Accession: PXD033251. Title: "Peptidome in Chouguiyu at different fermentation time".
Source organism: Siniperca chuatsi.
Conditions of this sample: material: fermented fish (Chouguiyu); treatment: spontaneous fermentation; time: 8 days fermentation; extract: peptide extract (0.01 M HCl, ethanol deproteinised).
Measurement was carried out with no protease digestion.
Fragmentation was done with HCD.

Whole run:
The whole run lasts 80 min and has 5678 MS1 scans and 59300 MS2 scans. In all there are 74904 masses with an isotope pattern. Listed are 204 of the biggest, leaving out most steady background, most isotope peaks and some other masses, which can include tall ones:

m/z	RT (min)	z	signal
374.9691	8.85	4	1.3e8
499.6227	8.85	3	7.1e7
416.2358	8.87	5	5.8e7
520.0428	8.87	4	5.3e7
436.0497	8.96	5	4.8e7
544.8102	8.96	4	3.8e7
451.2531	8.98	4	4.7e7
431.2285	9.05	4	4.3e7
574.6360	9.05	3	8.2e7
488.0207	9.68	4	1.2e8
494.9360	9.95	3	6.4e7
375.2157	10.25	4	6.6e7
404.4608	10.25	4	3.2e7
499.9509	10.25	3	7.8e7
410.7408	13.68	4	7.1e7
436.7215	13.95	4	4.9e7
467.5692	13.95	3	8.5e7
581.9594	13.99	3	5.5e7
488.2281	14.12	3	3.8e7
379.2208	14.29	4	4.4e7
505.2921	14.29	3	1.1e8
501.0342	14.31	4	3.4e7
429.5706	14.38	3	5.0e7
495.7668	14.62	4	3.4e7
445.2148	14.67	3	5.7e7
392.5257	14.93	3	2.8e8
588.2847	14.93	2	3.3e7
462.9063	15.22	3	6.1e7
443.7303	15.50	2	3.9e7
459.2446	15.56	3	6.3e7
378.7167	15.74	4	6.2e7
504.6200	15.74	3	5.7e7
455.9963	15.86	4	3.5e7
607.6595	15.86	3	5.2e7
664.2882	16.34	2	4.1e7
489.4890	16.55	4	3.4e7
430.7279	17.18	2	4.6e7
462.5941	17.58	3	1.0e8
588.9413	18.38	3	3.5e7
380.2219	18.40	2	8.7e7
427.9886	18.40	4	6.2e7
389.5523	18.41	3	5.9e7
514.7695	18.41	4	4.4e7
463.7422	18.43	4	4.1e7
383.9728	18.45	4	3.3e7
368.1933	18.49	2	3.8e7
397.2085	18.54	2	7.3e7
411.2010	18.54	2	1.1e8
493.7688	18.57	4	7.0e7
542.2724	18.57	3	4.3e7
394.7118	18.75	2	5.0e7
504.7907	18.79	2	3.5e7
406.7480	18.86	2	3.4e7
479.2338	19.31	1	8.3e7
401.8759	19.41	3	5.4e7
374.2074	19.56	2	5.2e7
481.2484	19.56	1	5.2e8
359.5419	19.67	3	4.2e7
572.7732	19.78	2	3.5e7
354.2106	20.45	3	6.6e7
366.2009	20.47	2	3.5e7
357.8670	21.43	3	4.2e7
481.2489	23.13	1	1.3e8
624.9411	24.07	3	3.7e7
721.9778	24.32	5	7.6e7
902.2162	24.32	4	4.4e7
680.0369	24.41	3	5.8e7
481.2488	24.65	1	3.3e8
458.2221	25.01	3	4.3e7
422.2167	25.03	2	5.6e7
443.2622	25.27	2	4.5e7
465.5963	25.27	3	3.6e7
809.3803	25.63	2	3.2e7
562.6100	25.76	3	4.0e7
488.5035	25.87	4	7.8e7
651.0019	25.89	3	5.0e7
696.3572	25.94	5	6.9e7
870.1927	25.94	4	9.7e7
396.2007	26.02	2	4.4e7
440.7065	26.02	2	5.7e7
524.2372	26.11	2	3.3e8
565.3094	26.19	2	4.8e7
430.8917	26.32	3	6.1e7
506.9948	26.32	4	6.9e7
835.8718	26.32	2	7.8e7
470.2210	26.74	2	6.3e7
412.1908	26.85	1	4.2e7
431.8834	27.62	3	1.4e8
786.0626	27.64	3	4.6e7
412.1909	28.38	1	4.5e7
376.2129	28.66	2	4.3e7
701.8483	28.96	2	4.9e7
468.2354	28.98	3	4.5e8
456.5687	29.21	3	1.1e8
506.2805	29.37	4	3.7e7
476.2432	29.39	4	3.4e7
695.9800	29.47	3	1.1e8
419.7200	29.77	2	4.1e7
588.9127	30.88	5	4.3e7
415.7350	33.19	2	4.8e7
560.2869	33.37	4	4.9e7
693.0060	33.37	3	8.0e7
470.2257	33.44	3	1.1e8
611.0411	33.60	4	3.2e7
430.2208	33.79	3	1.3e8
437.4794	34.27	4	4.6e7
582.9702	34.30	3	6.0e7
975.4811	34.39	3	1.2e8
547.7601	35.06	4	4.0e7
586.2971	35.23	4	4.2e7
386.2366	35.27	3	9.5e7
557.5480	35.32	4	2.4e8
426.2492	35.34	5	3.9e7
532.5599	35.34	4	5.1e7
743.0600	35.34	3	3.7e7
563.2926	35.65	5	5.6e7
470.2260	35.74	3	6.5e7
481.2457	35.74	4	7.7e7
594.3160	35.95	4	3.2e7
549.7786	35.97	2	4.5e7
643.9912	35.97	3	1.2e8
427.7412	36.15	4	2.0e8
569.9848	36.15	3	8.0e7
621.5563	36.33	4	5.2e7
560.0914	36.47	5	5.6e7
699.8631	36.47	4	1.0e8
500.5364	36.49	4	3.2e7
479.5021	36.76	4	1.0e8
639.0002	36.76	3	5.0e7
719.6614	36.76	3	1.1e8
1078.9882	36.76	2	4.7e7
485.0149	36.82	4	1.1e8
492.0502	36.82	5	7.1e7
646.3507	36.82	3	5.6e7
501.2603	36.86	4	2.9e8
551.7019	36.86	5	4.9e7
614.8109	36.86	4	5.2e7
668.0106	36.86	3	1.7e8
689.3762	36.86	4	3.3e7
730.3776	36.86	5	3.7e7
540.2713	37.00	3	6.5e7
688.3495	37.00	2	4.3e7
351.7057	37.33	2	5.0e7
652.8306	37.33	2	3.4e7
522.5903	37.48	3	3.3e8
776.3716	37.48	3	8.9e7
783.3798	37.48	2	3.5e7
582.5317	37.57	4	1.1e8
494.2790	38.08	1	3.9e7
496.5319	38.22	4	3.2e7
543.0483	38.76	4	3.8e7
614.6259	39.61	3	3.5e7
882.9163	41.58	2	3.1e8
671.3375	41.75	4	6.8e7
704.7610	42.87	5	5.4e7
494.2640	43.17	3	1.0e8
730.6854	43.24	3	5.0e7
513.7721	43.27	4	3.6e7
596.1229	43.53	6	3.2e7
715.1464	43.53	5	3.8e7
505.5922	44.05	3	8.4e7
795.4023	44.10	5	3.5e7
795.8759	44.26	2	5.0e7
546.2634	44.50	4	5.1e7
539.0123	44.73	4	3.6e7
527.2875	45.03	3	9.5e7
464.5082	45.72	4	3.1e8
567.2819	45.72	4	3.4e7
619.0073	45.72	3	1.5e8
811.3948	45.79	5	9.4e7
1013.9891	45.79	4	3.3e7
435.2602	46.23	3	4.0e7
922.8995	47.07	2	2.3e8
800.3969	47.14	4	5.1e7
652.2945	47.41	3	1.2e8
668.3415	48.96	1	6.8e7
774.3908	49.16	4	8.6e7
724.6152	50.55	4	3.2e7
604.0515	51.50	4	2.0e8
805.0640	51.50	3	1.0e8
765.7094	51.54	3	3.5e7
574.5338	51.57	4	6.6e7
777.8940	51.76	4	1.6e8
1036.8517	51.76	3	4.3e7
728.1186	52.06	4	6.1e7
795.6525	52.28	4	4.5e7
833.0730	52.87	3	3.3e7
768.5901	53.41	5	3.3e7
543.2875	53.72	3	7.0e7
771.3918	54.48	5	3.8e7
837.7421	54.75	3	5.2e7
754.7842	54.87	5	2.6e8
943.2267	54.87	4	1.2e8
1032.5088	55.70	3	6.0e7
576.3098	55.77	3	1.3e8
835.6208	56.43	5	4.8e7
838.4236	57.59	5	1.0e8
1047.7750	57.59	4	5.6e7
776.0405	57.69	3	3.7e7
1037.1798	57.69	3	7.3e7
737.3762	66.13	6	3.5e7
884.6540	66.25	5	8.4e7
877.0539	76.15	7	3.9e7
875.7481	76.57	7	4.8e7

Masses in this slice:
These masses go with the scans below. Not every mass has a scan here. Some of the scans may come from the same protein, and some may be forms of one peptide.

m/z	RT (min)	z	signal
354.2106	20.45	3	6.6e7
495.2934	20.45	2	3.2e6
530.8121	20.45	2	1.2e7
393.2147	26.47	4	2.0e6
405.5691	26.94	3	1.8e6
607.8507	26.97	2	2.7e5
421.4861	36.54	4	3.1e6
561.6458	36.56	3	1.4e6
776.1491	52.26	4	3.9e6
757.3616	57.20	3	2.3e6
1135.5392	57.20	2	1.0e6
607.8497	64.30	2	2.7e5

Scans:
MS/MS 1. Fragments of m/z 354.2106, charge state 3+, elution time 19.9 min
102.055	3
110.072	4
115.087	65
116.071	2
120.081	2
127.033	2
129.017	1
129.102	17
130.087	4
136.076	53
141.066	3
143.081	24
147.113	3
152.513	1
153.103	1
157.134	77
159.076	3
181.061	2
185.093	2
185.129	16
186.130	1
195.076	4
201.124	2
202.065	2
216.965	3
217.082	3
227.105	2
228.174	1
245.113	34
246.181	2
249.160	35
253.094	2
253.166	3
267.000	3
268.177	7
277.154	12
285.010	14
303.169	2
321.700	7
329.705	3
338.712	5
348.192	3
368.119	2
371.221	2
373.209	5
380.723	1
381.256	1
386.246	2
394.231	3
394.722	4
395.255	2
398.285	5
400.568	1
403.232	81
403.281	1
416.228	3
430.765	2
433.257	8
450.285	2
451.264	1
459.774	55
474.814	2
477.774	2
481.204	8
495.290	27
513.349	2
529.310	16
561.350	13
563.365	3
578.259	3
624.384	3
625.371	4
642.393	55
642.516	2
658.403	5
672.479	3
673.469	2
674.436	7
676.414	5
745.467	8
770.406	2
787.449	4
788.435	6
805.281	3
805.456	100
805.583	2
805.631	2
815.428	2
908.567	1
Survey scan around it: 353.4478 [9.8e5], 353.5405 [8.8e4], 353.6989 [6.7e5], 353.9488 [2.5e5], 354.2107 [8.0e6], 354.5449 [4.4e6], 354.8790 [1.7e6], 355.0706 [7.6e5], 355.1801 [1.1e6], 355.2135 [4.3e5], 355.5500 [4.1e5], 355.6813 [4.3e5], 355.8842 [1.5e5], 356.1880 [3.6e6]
Assignments:
245.113  y2
373.209  y3
529.310  y4
642.393  y5
321.700  y5++
805.456  y6
403.232  y6++
459.774  y7++
495.290  y8++
143.081  b2
227.105  y2-H2O
624.384  y5-H2O
625.371  y5-NH3
787.449  y6-H2O
788.435  y6-NH3
394.231  y6-H2O++
394.722  y6-NH3++
451.264  y7-NH3++
115.087  a2
228.174  a3
157.134  int AL-CO
185.129  int AL
249.160  int LY-CO
277.154  int LY
348.192  int ALY
398.285  int LRK
433.257  int YLR
561.350  int YLRK
102.055  E immonium
136.076  Y immonium
186.130  int AL isotope
Top candidate: AALYLRKPE
Est. probability: 0.99

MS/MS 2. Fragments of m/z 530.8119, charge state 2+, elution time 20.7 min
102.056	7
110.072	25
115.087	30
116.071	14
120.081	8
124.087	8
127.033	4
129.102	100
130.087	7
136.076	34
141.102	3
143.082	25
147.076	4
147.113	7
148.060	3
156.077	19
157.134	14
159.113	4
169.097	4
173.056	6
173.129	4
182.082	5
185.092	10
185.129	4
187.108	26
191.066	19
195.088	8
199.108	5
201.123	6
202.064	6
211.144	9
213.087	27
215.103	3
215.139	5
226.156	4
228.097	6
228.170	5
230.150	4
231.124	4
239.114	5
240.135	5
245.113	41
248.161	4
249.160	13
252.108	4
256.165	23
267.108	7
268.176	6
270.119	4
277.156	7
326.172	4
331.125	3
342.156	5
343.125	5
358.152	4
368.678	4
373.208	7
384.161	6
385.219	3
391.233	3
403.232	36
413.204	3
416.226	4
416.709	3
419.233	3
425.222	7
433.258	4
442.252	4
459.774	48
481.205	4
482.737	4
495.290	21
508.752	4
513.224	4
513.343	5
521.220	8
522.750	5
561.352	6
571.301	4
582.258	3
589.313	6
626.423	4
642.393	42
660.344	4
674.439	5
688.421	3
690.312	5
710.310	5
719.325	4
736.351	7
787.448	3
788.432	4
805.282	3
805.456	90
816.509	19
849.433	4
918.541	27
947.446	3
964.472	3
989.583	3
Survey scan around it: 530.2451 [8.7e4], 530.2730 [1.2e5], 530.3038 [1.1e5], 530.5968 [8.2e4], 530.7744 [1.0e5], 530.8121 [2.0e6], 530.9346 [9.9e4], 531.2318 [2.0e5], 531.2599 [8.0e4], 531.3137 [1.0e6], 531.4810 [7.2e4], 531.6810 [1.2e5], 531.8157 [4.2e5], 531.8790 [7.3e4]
Same neutral mass as scan 1, in a different charge state. Shared peaks include scan 1's b2, y2, y3, y5, y6, y6++, y7++ and y8++.
Assignments:
148.060  y1
245.113  y2
373.208  y3
642.393  y5
805.456  y6
403.232  y6++
918.541  y7
459.774  y7++
989.583  y8
495.290  y8++
143.082  b2
256.165  b3
419.233  b4
816.509  b7
787.448  y6-H2O
788.432  y6-NH3
115.087  a2
228.170  a3
391.233  a4
157.134  int AL-CO
185.129  int AL
226.156  int KP
249.160  int LY-CO
277.156  int LY
433.258  int YLR
561.352  int YLRK
102.056  E immonium
136.076  Y immonium
Top candidate: AALYLRKPE
Est. probability: 0.99

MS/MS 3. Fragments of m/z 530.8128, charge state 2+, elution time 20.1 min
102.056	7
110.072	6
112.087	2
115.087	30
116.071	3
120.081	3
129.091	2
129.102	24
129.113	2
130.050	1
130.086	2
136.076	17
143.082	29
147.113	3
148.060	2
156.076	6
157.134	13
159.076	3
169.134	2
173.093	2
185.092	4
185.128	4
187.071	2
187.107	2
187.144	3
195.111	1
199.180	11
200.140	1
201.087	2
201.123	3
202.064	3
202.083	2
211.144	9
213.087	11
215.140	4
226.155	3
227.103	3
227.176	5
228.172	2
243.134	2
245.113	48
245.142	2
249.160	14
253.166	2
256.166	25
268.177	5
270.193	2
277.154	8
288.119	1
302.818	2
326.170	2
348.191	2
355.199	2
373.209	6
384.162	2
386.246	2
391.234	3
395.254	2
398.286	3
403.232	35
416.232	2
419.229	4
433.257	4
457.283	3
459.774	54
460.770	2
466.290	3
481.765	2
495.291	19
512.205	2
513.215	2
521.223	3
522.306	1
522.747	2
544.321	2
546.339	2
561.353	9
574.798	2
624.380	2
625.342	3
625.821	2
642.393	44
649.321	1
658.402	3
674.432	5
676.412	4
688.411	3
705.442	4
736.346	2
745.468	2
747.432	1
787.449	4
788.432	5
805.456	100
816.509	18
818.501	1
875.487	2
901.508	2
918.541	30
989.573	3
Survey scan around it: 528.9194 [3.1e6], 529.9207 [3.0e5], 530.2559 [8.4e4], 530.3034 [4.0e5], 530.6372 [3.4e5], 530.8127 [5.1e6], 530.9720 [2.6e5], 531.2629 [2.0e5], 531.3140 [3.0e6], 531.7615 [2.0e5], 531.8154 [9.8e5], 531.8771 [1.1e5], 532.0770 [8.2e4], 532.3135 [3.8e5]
Same neutral mass as scan 1, in a different charge state and at about the same time. The peaks in common include scan 1's b2, y2, y3, y5, y6, y6++, y7++ and y8++.
Assignments:
148.060  y1
245.113  y2
373.209  y3
642.393  y5
805.456  y6
403.232  y6++
918.541  y7
459.774  y7++
989.573  y8
495.291  y8++
143.082  b2
256.166  b3
419.229  b4
688.411  b6
816.509  b7
457.283  b8++
130.050  y1-H2O
227.103  y2-H2O
355.199  y3-H2O
624.380  y5-H2O
787.449  y6-H2O
788.432  y6-NH3
901.508  y7-NH3
115.087  a2
228.172  a3
391.234  a4
157.134  int AL-CO
185.128  int AL
226.155  int KP
249.160  int LY-CO
270.193  int LR
277.154  int LY
348.191  int ALY
398.286  int LRK
433.257  int YLR
546.339  int LYLR
561.353  int YLRK
102.056  E immonium
112.087  R-NH3 immonium
129.113  R immonium
136.076  Y immonium
Top candidate: AALYLRKPE
Est. probability: 0.99

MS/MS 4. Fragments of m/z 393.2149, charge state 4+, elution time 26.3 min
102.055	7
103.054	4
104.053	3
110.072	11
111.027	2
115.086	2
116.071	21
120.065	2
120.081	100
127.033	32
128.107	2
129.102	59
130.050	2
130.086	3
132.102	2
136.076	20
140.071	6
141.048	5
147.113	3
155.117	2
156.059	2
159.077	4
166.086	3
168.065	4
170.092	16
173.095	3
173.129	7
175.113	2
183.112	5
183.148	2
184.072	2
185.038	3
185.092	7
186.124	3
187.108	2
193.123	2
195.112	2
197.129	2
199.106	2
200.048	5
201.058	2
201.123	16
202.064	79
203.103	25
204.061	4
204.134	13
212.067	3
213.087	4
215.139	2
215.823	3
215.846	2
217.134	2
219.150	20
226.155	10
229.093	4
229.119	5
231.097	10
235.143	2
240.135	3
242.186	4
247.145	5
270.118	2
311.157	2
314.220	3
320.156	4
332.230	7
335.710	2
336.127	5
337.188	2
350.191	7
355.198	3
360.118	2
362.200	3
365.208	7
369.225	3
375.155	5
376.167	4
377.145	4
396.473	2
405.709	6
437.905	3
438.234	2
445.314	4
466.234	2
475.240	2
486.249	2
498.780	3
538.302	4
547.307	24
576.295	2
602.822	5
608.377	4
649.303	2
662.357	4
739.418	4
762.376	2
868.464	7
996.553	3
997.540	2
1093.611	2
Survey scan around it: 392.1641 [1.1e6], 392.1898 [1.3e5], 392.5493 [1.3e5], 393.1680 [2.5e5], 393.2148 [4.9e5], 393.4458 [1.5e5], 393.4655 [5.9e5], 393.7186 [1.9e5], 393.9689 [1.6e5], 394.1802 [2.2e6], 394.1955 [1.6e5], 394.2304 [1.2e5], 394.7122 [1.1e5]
Assignments:
147.113  y1
204.134  y2
332.230  y3
445.314  y4
608.377  y5
739.418  y6
868.464  y7
996.553  y8
498.780  y8++
1093.611  y9
547.307  y9++
365.208  y9+++
662.357  y11++
247.145  b2
129.102  y1-H2O
130.086  y1-NH3
186.124  y2-H2O
187.108  y2-NH3
314.220  y3-H2O
538.302  y9-H2O++
602.822  y10-H2O++
219.150  a2
337.188  int EPK-H2O
355.198  int EPK
649.303  int PKEMY
102.055  E immonium
104.053  M immonium
120.081  F immonium
136.076  Y immonium
Top candidate: FVTEPKEMYLKGK
Est. probability: 0.99

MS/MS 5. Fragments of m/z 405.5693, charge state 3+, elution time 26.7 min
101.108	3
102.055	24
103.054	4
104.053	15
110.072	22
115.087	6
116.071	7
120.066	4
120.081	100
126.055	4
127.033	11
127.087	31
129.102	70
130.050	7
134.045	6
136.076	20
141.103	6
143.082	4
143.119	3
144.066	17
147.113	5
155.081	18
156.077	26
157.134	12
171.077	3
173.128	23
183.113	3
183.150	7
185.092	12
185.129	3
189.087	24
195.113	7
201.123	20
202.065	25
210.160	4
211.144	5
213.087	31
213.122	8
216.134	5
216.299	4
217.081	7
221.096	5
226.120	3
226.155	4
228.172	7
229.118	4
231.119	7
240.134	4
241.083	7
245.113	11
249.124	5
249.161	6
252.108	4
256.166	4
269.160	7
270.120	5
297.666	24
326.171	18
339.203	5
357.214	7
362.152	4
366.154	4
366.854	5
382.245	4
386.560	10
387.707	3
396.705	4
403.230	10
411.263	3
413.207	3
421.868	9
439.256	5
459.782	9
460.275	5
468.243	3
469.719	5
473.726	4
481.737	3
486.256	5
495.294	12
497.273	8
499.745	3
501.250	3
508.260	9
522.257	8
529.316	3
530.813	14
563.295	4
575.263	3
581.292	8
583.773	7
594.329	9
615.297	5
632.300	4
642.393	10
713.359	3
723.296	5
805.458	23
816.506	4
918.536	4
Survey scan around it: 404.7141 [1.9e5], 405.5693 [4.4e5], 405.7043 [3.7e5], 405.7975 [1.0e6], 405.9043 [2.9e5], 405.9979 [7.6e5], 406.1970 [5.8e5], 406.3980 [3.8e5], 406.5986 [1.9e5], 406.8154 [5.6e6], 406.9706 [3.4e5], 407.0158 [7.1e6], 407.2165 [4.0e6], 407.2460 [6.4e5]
Against scan 3, the neutral mass is about 154.08 Da heavier. The peaks in common include scan 3's y2, y5, y6, y6++, y7, y7++ and y8++.
Assignments:
245.113  y2
529.316  y4
642.393  y5
805.458  y6
403.230  y6++
918.536  y7
459.782  y7++
495.294  y8++
530.813  y9++
386.560  y10+++
155.081  b2
226.120  b3
130.050  y1-H2O
127.087  a2
101.108  K immonium
102.055  E immonium
136.076  Y immonium
Top candidate: GPAALYLRKPE
Est. probability: 0.99
Likely co-fragmented peptide: KVEEEFPDLSKHNNHMA/5 at m/z 405.80, with y2 221.096, b2 228.172, b3 357.214, b4 486.256, b5 615.297, y6 723.296

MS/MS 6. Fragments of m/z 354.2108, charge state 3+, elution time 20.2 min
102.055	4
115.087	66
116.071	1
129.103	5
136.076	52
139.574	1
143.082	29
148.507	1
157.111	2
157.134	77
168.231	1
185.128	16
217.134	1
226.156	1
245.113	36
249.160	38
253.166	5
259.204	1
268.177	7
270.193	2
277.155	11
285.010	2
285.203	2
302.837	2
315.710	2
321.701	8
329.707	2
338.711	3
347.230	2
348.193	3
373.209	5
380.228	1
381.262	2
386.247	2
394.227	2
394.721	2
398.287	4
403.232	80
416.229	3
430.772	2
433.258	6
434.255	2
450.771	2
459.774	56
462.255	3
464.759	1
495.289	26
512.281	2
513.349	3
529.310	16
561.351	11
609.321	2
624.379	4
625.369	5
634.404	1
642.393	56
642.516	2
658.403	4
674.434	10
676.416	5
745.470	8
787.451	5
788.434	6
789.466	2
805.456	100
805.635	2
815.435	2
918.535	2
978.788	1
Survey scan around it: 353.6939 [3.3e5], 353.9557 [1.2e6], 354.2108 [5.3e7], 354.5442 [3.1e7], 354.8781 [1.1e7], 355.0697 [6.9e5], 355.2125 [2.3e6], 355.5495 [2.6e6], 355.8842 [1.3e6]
The same neutral mass as scan 3, in a different charge state and at about the same time. Shared peaks include scan 3's y2, y3, y5, y6, y6++, y7, y7++ and y8++.
Assignments:
245.113  y2
373.209  y3
529.310  y4
642.393  y5
321.701  y5++
805.456  y6
403.232  y6++
918.535  y7
459.774  y7++
495.289  y8++
143.082  b2
512.281  y4-NH3
624.379  y5-H2O
625.369  y5-NH3
787.451  y6-H2O
788.434  y6-NH3
394.227  y6-H2O++
394.721  y6-NH3++
450.771  y7-H2O++
115.087  a2
157.134  int AL-CO
185.128  int AL
226.156  int KP
249.160  int LY-CO
270.193  int LR
277.155  int LY
285.203  int RK
348.193  int ALY
398.287  int LRK
433.258  int YLR
561.351  int YLRK
102.055  E immonium
136.076  Y immonium
Top candidate: AALYLRKPE
Est. probability: 0.99

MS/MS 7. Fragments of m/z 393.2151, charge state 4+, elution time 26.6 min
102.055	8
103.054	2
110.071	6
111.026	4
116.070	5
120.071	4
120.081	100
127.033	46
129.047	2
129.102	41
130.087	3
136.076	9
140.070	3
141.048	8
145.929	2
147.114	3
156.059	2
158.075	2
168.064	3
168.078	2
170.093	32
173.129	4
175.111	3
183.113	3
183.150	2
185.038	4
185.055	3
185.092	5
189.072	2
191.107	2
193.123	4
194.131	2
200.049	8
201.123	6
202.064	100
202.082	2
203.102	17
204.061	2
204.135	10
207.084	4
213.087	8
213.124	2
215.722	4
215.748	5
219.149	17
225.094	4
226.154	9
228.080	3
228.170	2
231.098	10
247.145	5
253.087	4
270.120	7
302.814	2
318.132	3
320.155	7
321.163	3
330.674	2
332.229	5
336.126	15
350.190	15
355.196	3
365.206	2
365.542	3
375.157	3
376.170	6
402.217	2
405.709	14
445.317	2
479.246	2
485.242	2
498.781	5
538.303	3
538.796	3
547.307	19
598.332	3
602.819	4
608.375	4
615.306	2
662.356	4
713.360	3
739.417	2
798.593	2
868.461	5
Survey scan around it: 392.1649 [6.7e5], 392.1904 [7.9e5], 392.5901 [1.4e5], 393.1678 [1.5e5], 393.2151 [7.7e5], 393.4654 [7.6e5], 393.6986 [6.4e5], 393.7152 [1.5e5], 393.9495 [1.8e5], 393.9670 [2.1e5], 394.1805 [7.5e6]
The same precursor as scan 4 and at about the same time. Recurring here: scan 4's y4, y5, y6, y7, y8++, y9++, y9+++ and y11++.
Assignments:
147.114  y1
204.135  y2
332.229  y3
445.317  y4
608.375  y5
739.417  y6
868.461  y7
498.781  y8++
547.307  y9++
365.206  y9+++
662.356  y11++
247.145  b2
129.102  y1-H2O
130.087  y1-NH3
538.303  y9-H2O++
538.796  y9-NH3++
602.819  y10-H2O++
219.149  a2
355.196  int EPK
102.055  E immonium
120.081  F immonium
136.076  Y immonium
Top candidate: FVTEPKEMYLKGK
Est. probability: 0.99

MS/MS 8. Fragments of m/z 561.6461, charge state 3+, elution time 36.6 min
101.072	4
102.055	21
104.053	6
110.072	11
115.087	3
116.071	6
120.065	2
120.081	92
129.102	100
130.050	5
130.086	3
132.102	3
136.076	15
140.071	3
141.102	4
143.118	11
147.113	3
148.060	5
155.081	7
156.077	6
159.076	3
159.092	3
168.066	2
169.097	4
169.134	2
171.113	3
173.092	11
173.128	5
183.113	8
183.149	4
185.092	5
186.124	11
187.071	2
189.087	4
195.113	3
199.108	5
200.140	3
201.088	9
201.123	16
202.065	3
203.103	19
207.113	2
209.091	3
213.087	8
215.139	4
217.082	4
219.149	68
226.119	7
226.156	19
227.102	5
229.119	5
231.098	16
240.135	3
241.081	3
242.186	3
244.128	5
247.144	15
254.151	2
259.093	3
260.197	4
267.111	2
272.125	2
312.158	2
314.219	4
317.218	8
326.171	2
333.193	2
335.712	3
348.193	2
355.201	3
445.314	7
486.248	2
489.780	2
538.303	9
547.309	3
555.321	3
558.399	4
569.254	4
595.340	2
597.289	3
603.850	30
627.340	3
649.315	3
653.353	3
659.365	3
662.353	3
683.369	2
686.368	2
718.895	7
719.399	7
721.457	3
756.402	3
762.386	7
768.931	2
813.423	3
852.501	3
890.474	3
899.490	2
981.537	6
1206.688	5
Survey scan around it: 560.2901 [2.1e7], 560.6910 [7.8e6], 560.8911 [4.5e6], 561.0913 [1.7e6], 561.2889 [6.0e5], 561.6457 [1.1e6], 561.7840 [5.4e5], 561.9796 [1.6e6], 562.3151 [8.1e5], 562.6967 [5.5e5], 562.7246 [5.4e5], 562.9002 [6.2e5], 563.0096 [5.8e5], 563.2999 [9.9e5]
Relative to scan 7, the neutral mass is about 113.09 Da heavier. The peaks in common include scan 7's b2. Shifted by that mass: scan 7's y1 to 260.197 (y2 here), y2 to 317.218 (y3 here), y3 to 445.314 (y4 here), y4 to 558.399 (y5 here), y5 to 721.457 (y6 here).
Assignments:
132.102  y1
260.197  y2
317.218  y3
445.314  y4
558.399  y5
721.457  y6
852.501  y7
981.537  y8
555.321  y9++
1206.688  y10
603.850  y10++
718.895  y12++
247.144  b2
348.193  b3
242.186  y2-H2O
595.340  y10-NH3++
659.365  y11-H2O++
219.149  a2
314.219  int KGK
355.201  int EPK
762.386  int PKEMYL
102.055  E immonium
104.053  M immonium
120.081  F immonium
136.076  Y immonium
719.399  y12++ isotope
Top candidate: FVTEPKEMYLKGKL
Est. probability: 0.99

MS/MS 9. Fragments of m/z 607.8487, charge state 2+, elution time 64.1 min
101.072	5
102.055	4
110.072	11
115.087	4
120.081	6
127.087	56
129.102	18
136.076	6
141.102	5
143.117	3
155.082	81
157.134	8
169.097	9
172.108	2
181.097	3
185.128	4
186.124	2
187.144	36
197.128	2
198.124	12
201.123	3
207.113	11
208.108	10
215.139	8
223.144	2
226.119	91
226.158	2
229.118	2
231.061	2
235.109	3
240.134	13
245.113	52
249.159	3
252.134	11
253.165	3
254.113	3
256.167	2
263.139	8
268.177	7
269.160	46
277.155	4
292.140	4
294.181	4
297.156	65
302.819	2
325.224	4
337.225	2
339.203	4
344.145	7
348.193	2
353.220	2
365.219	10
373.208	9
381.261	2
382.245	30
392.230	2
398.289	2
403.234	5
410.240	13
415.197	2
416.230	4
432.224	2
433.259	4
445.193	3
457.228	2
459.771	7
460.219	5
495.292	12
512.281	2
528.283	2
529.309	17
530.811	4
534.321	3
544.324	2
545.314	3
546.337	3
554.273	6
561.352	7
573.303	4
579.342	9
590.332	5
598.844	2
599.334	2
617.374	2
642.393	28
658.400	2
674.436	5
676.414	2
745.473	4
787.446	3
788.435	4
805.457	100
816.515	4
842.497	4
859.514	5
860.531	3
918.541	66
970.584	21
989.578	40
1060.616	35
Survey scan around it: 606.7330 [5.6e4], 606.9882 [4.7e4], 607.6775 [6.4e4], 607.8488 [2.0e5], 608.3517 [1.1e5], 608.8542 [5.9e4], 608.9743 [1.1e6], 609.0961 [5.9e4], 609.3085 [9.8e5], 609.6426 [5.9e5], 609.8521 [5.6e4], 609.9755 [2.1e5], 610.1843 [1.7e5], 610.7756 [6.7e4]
The same neutral mass as scan 5, in a different charge state, but 37 min later. The peaks in common include that scan's y4, y5, y6, y6++, y7, y7++, y8++ and y9++.
Assignments:
245.113  y2
373.208  y3
529.309  y4
642.393  y5
805.457  y6
403.234  y6++
918.541  y7
459.771  y7++
989.578  y8
495.292  y8++
1060.616  y9
530.811  y9++
579.342  y10++
155.082  b2
226.119  b3
297.156  b4
410.240  b5
573.303  b6
970.584  b9
534.321  b10++
512.281  y4-NH3
787.446  y6-H2O
788.435  y6-NH3
208.108  b3-H2O
392.230  b5-H2O
127.087  a2
198.124  a3
269.160  a4
382.245  a5
598.844  precursor-H2O++
599.334  precursor-NH3++
141.102  int PA-CO
157.134  int AL-CO
169.097  int PA
185.128  int AL
240.134  int PAA
249.159  int LY-CO
256.167  int AAL
277.155  int LY
348.193  int ALY
353.220  int PAAL
398.289  int LRK
433.259  int YLR
546.337  int LYLR
561.352  int YLRK
102.055  E immonium
136.076  Y immonium
Top candidate: GPAALYLRKPE
Est. probability: 0.99

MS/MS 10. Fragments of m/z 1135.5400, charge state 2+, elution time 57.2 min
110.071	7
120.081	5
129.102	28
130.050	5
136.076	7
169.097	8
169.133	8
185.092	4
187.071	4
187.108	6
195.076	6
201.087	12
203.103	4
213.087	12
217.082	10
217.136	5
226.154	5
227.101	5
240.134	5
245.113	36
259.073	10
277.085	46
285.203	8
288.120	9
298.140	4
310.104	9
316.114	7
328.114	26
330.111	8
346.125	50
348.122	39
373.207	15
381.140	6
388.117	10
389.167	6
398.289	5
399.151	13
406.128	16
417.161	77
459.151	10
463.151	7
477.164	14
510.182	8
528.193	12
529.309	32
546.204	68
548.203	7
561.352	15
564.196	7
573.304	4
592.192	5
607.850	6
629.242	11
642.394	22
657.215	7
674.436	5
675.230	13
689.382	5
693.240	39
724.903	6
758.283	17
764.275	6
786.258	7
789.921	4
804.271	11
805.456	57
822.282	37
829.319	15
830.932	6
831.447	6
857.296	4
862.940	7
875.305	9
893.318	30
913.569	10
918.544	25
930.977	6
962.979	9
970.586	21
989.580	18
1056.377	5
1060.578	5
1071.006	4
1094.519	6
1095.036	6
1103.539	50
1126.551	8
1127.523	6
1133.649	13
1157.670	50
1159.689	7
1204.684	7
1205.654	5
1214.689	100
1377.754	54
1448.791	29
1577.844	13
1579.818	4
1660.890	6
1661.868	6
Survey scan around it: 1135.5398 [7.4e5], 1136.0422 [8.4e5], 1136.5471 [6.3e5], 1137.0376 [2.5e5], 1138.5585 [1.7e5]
Against scan 5, this peptide measures about 1055.38 Da heavier. Recurring here: scan 5's y2, y4, y5, y6 and y7.
Assignments:
245.113  y2
373.207  y3
529.309  y4
642.394  y5
805.456  y6
918.544  y7
989.580  y8
1157.670  y10
1214.689  y11
607.850  y11++
962.979  y17++
1071.006  y19++
130.050  b1
346.125  b3
417.161  b4
546.204  b5
1056.377  b9
227.101  y2-H2O
213.087  b2-H2O
328.114  b3-H2O
399.151  b4-H2O
528.193  b5-H2O
203.103  a2
389.167  a4
169.097  int PA
187.071  int DA
201.087  int AE
217.082  int TD
226.154  int KP
240.134  int PAA
285.203  int RK
288.120  int TDA
316.114  int DAE
398.289  int LRK
561.352  int YLRK
120.081  F immonium
136.076  Y immonium
Top candidate: (+42.01)-STDAEMECFGPAALYLRKPE
Est. probability: 0.90

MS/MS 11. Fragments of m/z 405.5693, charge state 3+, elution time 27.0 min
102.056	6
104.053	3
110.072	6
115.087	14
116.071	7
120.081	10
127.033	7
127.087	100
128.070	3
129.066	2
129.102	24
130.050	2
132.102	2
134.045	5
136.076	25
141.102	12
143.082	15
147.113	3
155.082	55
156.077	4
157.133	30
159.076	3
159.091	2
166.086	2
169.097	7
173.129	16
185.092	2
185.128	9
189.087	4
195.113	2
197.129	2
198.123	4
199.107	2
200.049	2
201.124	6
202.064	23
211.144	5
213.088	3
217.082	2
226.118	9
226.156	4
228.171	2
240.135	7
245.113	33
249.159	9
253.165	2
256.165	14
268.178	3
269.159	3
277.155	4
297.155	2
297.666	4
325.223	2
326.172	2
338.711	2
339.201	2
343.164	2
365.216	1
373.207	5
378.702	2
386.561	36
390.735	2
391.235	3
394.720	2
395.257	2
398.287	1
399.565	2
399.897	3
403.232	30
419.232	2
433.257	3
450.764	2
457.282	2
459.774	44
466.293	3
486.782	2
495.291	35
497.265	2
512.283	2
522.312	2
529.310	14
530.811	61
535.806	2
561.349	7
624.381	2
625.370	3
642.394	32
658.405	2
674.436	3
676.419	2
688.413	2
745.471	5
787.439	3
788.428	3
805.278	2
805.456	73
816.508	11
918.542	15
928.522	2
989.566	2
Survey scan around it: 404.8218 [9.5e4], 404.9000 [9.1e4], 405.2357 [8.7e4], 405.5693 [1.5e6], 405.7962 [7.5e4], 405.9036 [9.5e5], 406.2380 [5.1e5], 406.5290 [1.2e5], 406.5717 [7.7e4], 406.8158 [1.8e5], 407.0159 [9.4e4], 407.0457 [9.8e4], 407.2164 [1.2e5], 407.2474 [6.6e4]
The same precursor as scan 5 and at about the same time. The peaks in common include that scan's y5, y6, y6++, y7, y7++, y8++, y9++ and y10+++.
Assignments:
245.113  y2
373.207  y3
529.310  y4
642.394  y5
805.456  y6
403.232  y6++
918.542  y7
459.774  y7++
495.291  y8++
530.811  y9++
386.561  y10+++
155.082  b2
226.118  b3
297.155  b4
130.050  y1-H2O
512.283  y4-NH3
624.381  y5-H2O
625.370  y5-NH3
787.439  y6-H2O
788.428  y6-NH3
394.720  y6-NH3++
450.764  y7-H2O++
486.782  y8-NH3++
127.087  a2
198.123  a3
269.159  a4
399.565  precursor-H2O+++
399.897  precursor-NH3+++
115.087  int AA-CO
141.102  int PA-CO
143.082  int AA
157.133  int AL-CO
169.097  int PA
185.128  int AL
226.156  int KP
240.135  int PAA
249.159  int LY-CO
256.165  int AAL
277.155  int LY
398.287  int LRK
419.232  int AALY
433.257  int YLR
561.349  int YLRK
102.056  E immonium
136.076  Y immonium
Top candidate: GPAALYLRKPE
Est. probability: 0.99

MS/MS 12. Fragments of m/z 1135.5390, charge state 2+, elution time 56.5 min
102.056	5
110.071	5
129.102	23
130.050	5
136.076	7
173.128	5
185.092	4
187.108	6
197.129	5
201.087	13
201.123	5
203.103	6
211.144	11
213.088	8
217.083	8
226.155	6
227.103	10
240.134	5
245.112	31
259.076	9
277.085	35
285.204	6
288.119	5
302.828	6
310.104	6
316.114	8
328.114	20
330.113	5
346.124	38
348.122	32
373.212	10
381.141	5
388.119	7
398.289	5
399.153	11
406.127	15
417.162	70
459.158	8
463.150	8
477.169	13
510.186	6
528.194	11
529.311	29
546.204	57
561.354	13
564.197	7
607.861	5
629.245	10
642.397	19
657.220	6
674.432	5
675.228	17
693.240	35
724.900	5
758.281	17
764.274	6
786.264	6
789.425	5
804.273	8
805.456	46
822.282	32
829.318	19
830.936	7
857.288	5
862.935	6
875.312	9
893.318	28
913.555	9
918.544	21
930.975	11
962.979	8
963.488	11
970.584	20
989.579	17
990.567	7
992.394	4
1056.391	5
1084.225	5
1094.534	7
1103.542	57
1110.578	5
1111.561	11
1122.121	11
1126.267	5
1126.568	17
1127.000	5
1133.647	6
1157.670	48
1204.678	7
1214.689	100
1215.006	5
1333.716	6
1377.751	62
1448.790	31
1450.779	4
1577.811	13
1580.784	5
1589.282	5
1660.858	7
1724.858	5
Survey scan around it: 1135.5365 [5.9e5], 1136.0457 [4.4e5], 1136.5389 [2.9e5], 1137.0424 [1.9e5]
Same precursor as scan 10. The peaks in common include scan 10's y4, y5, y6, y7, y8, y10, y11 and y17++.
Assignments:
245.112  y2
373.212  y3
529.311  y4
642.397  y5
805.456  y6
918.544  y7
989.579  y8
1157.670  y10
1214.689  y11
1724.858  y15
862.935  y15++
962.979  y17++
130.050  b1
346.124  b3
417.162  b4
546.204  b5
227.103  y2-H2O
213.088  b2-H2O
328.114  b3-H2O
399.153  b4-H2O
528.194  b5-H2O
102.056  a1
203.103  a2
1127.000  precursor-NH3++
201.087  int AE
217.083  int TD
226.155  int KP
240.134  int PAA
285.204  int RK
288.119  int TDA
316.114  int DAE
398.289  int LRK
561.354  int YLRK
136.076  Y immonium
963.488  y17++ isotope
Top candidate: (+42.01)-STDAEMECFGPAALYLRKPE
Est. probability: 0.90

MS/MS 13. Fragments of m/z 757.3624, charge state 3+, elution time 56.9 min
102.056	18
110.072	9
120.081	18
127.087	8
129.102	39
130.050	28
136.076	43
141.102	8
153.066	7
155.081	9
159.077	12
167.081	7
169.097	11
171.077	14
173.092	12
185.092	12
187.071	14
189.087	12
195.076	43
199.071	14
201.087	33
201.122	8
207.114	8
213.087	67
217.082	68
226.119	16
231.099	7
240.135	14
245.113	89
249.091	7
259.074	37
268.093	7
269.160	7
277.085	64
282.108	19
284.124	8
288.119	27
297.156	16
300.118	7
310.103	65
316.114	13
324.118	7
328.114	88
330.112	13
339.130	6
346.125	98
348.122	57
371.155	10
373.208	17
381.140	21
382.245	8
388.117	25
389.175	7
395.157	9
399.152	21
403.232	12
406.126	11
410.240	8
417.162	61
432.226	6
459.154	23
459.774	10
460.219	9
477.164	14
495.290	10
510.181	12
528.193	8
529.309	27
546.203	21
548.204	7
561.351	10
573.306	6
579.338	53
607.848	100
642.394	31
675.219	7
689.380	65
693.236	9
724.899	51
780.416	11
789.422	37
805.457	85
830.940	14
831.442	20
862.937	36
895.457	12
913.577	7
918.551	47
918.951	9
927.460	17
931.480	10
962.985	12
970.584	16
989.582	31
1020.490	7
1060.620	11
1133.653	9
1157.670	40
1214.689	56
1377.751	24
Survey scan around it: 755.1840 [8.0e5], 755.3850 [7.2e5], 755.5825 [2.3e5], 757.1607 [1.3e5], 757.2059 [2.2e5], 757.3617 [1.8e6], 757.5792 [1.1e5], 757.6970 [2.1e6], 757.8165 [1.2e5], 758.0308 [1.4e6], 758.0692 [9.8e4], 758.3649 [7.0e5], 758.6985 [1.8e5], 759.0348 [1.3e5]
Same neutral mass as scan 10, in a different charge state and at about the same time. Recurring here: that scan's y3, y4, y5, y6, y8, y10, y11 and y11++.
Assignments:
245.113  y2
373.208  y3
529.309  y4
642.394  y5
805.457  y6
403.232  y6++
459.774  y7++
989.582  y8
495.290  y8++
1060.620  y9
1157.670  y10
579.338  y10++
1214.689  y11
607.848  y11++
862.937  y15++
1020.490  y18++
130.050  b1
231.099  b2
346.125  b3
417.162  b4
546.203  b5
213.087  b2-H2O
328.114  b3-H2O
399.152  b4-H2O
528.193  b5-H2O
102.056  a1
127.087  int GP-CO
141.102  int PA-CO
155.081  int GP
159.077  int DA-CO
169.097  int PA
173.092  int AE-CO
187.071  int DA
189.087  int TD-CO
199.071  int TD-H2O
201.087  int AE
217.082  int TD
226.119  int GPA
240.135  int PAA
288.119  int TDA
297.156  int GPAA
316.114  int DAE
561.351  int YLRK
120.081  F immonium
136.076  Y immonium
Top candidate: (+42.01)-STDAEMECFGPAALYLRKPE
Est. probability: 0.90

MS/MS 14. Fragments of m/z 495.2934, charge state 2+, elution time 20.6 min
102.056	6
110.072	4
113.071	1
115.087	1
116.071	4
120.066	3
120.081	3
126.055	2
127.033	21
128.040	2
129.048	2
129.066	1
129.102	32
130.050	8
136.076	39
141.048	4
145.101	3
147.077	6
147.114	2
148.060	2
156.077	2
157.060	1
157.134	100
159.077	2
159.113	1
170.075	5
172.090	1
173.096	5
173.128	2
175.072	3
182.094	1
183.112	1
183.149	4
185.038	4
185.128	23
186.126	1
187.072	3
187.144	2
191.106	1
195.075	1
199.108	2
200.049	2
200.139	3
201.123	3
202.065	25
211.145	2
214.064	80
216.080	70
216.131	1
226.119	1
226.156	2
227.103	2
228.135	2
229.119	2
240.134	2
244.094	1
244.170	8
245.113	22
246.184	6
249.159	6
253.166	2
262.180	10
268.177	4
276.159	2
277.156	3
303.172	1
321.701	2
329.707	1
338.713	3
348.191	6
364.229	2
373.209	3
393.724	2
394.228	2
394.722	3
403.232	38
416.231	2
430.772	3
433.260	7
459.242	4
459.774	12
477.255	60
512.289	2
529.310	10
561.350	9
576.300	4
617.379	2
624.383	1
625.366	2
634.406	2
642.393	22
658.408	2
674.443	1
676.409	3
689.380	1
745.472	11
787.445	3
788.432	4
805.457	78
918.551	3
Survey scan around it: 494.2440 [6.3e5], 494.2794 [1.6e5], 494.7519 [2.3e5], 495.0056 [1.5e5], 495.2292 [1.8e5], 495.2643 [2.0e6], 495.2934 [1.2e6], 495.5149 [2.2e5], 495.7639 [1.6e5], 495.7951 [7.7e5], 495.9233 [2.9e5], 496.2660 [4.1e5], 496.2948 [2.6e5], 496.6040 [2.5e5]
Against scan 2, the neutral mass is about 71.04 Da lighter. The peaks in common include scan 2's y1, y2, y3, y5, y6, y6++ and y7++. Moved by the same mass: scan 2's b3 to 185.128 (b2 here), b4 to 348.191 (b3 here), b7 to 745.472 (b6 here).
Assignments:
148.060  y1
245.113  y2
373.209  y3
529.310  y4
642.393  y5
321.701  y5++
805.457  y6
403.232  y6++
459.774  y7++
185.128  b2
348.191  b3
617.379  b5
745.472  b6
130.050  y1-H2O
227.103  y2-H2O
624.383  y5-H2O
625.366  y5-NH3
787.445  y6-H2O
788.432  y6-NH3
394.228  y6-H2O++
394.722  y6-NH3++
157.134  a2
226.156  int KP
249.159  int LY-CO
277.156  int LY
561.350  int YLRK
102.056  E immonium
136.076  Y immonium
Top candidate: ALYLRKPE
Est. probability: 0.99

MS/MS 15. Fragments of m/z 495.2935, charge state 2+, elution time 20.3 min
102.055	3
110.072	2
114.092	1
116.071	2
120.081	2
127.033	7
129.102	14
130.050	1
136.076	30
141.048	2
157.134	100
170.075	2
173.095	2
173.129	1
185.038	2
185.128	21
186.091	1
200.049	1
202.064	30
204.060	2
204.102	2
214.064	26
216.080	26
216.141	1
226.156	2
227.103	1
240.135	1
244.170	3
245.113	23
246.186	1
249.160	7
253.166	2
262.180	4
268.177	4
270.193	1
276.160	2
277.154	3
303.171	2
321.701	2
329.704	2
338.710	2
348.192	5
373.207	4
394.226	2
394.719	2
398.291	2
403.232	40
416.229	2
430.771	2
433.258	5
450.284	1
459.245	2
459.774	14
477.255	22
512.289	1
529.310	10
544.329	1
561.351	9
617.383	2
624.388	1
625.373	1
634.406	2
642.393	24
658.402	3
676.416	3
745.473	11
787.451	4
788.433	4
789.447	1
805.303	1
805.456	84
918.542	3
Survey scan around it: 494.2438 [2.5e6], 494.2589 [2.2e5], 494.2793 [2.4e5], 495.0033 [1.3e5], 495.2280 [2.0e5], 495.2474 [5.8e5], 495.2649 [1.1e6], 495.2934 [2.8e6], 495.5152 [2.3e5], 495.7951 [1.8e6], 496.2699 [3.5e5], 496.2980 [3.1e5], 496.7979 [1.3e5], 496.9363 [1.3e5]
Same precursor as scan 14 and at about the same time. Shared peaks include scan 14's y2, y3, y4, y5, y5++, y6, y6++ and y7++.
Assignments:
245.113  y2
373.207  y3
529.310  y4
642.393  y5
321.701  y5++
805.456  y6
403.232  y6++
918.542  y7
459.774  y7++
185.128  b2
348.192  b3
617.383  b5
745.473  b6
130.050  y1-H2O
227.103  y2-H2O
624.388  y5-H2O
625.373  y5-NH3
787.451  y6-H2O
788.433  y6-NH3
394.226  y6-H2O++
394.719  y6-NH3++
157.134  a2
226.156  int KP
249.160  int LY-CO
270.193  int LR
277.154  int LY
398.291  int LRK
433.258  int YLR
561.351  int YLRK
102.055  E immonium
136.076  Y immonium
Top candidate: ALYLRKPE
Est. probability: 0.99

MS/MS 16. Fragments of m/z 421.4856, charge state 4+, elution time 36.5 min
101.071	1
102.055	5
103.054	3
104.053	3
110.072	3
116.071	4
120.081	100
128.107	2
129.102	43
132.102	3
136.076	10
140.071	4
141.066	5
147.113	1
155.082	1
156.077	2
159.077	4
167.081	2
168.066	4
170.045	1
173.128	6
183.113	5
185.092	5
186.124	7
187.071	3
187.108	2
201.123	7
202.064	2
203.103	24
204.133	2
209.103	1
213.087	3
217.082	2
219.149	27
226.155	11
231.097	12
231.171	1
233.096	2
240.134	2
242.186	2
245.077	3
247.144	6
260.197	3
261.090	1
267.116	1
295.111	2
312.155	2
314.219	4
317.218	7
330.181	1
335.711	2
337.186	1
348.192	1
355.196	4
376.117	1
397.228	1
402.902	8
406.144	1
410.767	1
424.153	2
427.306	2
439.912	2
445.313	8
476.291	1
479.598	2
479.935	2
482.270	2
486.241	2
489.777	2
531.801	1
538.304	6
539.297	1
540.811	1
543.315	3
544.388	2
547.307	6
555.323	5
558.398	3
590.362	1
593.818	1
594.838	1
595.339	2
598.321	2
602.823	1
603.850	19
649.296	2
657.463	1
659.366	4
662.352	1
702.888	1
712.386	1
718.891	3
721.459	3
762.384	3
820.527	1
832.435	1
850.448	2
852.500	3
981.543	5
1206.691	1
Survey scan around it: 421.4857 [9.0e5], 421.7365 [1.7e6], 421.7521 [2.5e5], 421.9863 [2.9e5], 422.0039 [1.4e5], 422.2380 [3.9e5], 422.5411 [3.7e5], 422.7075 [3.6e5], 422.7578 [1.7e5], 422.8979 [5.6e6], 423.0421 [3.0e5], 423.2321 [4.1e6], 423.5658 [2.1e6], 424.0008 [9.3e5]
Same neutral mass as scan 8, at another charge and at about the same time. Recurring here: that scan's y5, y6, y7, y8, y9++, y10, y10++ and y12++.
Assignments:
132.102  y1
260.197  y2
317.218  y3
445.313  y4
558.398  y5
721.459  y6
852.500  y7
981.543  y8
555.323  y9++
1206.691  y10
603.850  y10++
402.902  y10+++
718.891  y12++
479.598  y12+++
247.144  b2
348.192  b3
242.186  y2-H2O
482.270  y8-H2O++
594.838  y10-H2O++
595.339  y10-NH3++
659.366  y11-H2O++
330.181  b3-H2O
219.149  a2
173.128  int VT-CO
183.113  int VT-H2O
186.124  int KG
201.123  int VT
203.103  int TE-CO
213.087  int TE-H2O
226.155  int PK
231.097  int TE
233.096  int EM-CO
261.090  int EM
267.116  int MY-CO
295.111  int MY
314.219  int KGK
337.186  int EPK-H2O
355.196  int EPK
406.144  int EMY-H2O
424.153  int EMY
486.241  int PKEM
762.384  int PKEMYL
102.055  E immonium
104.053  M immonium
120.081  F immonium
136.076  Y immonium
479.935  y12+++ isotope
Top candidate: FVTEPKEMYLKGKL
Est. probability: 0.99

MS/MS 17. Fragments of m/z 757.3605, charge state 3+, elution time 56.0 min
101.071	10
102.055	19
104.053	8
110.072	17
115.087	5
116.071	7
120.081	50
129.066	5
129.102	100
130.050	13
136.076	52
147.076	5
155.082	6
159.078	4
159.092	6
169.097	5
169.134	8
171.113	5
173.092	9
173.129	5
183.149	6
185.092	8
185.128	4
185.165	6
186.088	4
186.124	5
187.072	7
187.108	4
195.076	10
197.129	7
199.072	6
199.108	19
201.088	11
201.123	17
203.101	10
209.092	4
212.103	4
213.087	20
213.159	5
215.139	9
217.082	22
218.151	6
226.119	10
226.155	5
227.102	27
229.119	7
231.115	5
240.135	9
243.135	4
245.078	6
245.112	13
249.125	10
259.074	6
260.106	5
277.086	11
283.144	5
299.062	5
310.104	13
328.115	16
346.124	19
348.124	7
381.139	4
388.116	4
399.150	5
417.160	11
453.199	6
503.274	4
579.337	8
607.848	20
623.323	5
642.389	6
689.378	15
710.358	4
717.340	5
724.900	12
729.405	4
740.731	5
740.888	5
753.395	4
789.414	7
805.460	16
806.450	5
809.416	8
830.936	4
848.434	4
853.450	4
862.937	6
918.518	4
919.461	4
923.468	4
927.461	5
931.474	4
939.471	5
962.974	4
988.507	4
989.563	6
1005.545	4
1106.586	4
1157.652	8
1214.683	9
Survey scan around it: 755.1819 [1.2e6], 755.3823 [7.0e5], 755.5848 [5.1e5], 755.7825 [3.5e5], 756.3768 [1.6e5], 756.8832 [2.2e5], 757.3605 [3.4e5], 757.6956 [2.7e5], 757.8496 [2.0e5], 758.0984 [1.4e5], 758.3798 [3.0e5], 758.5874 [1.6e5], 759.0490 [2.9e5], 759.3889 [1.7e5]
Same neutral mass as scan 12, at another charge and at about the same time. The peaks in common include scan 12's y2, y5, y6, y8, y10, y11, y15++ and y17++.
Assignments:
245.112  y2
187.108  y3++
642.389  y5
805.460  y6
989.563  y8
1157.652  y10
579.337  y10++
1214.683  y11
607.848  y11++
862.937  y15++
927.461  y16++
962.974  y17++
130.050  b1
346.124  b3
417.160  b4
227.102  y2-H2O
213.087  b2-H2O
328.115  b3-H2O
399.150  b4-H2O
102.055  a1
203.101  a2
226.119  int GPA
240.135  int PAA
104.053  M immonium
120.081  F immonium
136.076  Y immonium
Top candidate: (+42.01)-STDAEMECFGPAALYLRKPE
Est. probability: 0.90

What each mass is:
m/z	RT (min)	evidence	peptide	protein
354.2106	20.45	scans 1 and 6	AALYLRKPE	Slow skeletal muscle myosin heavy chain (F6KPD8)
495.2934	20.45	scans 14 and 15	ALYLRKPE	Slow skeletal muscle myosin heavy chain (F6KPD8)
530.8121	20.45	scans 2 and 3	AALYLRKPE	Slow skeletal muscle myosin heavy chain (F6KPD8)
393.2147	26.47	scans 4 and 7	FVTEPKEMYLKGK	Slow skeletal muscle myosin heavy chain (F6KPD8)
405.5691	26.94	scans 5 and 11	GPAALYLRKPE	Slow skeletal muscle myosin heavy chain (F6KPD8)
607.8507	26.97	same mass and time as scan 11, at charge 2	GPAALYLRKPE	Slow skeletal muscle myosin heavy chain (F6KPD8)
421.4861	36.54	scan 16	FVTEPKEMYLKGKL	Slow skeletal muscle myosin heavy chain (F6KPD8)
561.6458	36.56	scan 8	FVTEPKEMYLKGKL	Slow skeletal muscle myosin heavy chain (F6KPD8)
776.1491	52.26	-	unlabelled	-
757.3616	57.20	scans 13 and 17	(+42.01)-STDAEMECFGPAALYLRKPE	Slow skeletal muscle myosin heavy chain (F6KPD8)
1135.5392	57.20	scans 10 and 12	(+42.01)-STDAEMECFGPAALYLRKPE	Slow skeletal muscle myosin heavy chain (F6KPD8)
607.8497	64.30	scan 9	GPAALYLRKPE	Slow skeletal muscle myosin heavy chain (F6KPD8)

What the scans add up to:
- Scans 1, 2, 3, 4, 5, 6, 7, 8, 9, 10, 11, 12, 13, 14, 15, 16 and 17: 6 peptides of Slow skeletal muscle myosin heavy chain (F6KPD8, Siniperca chuatsi). These scans cover residues 2-21 and 39-52 of its 929 residues.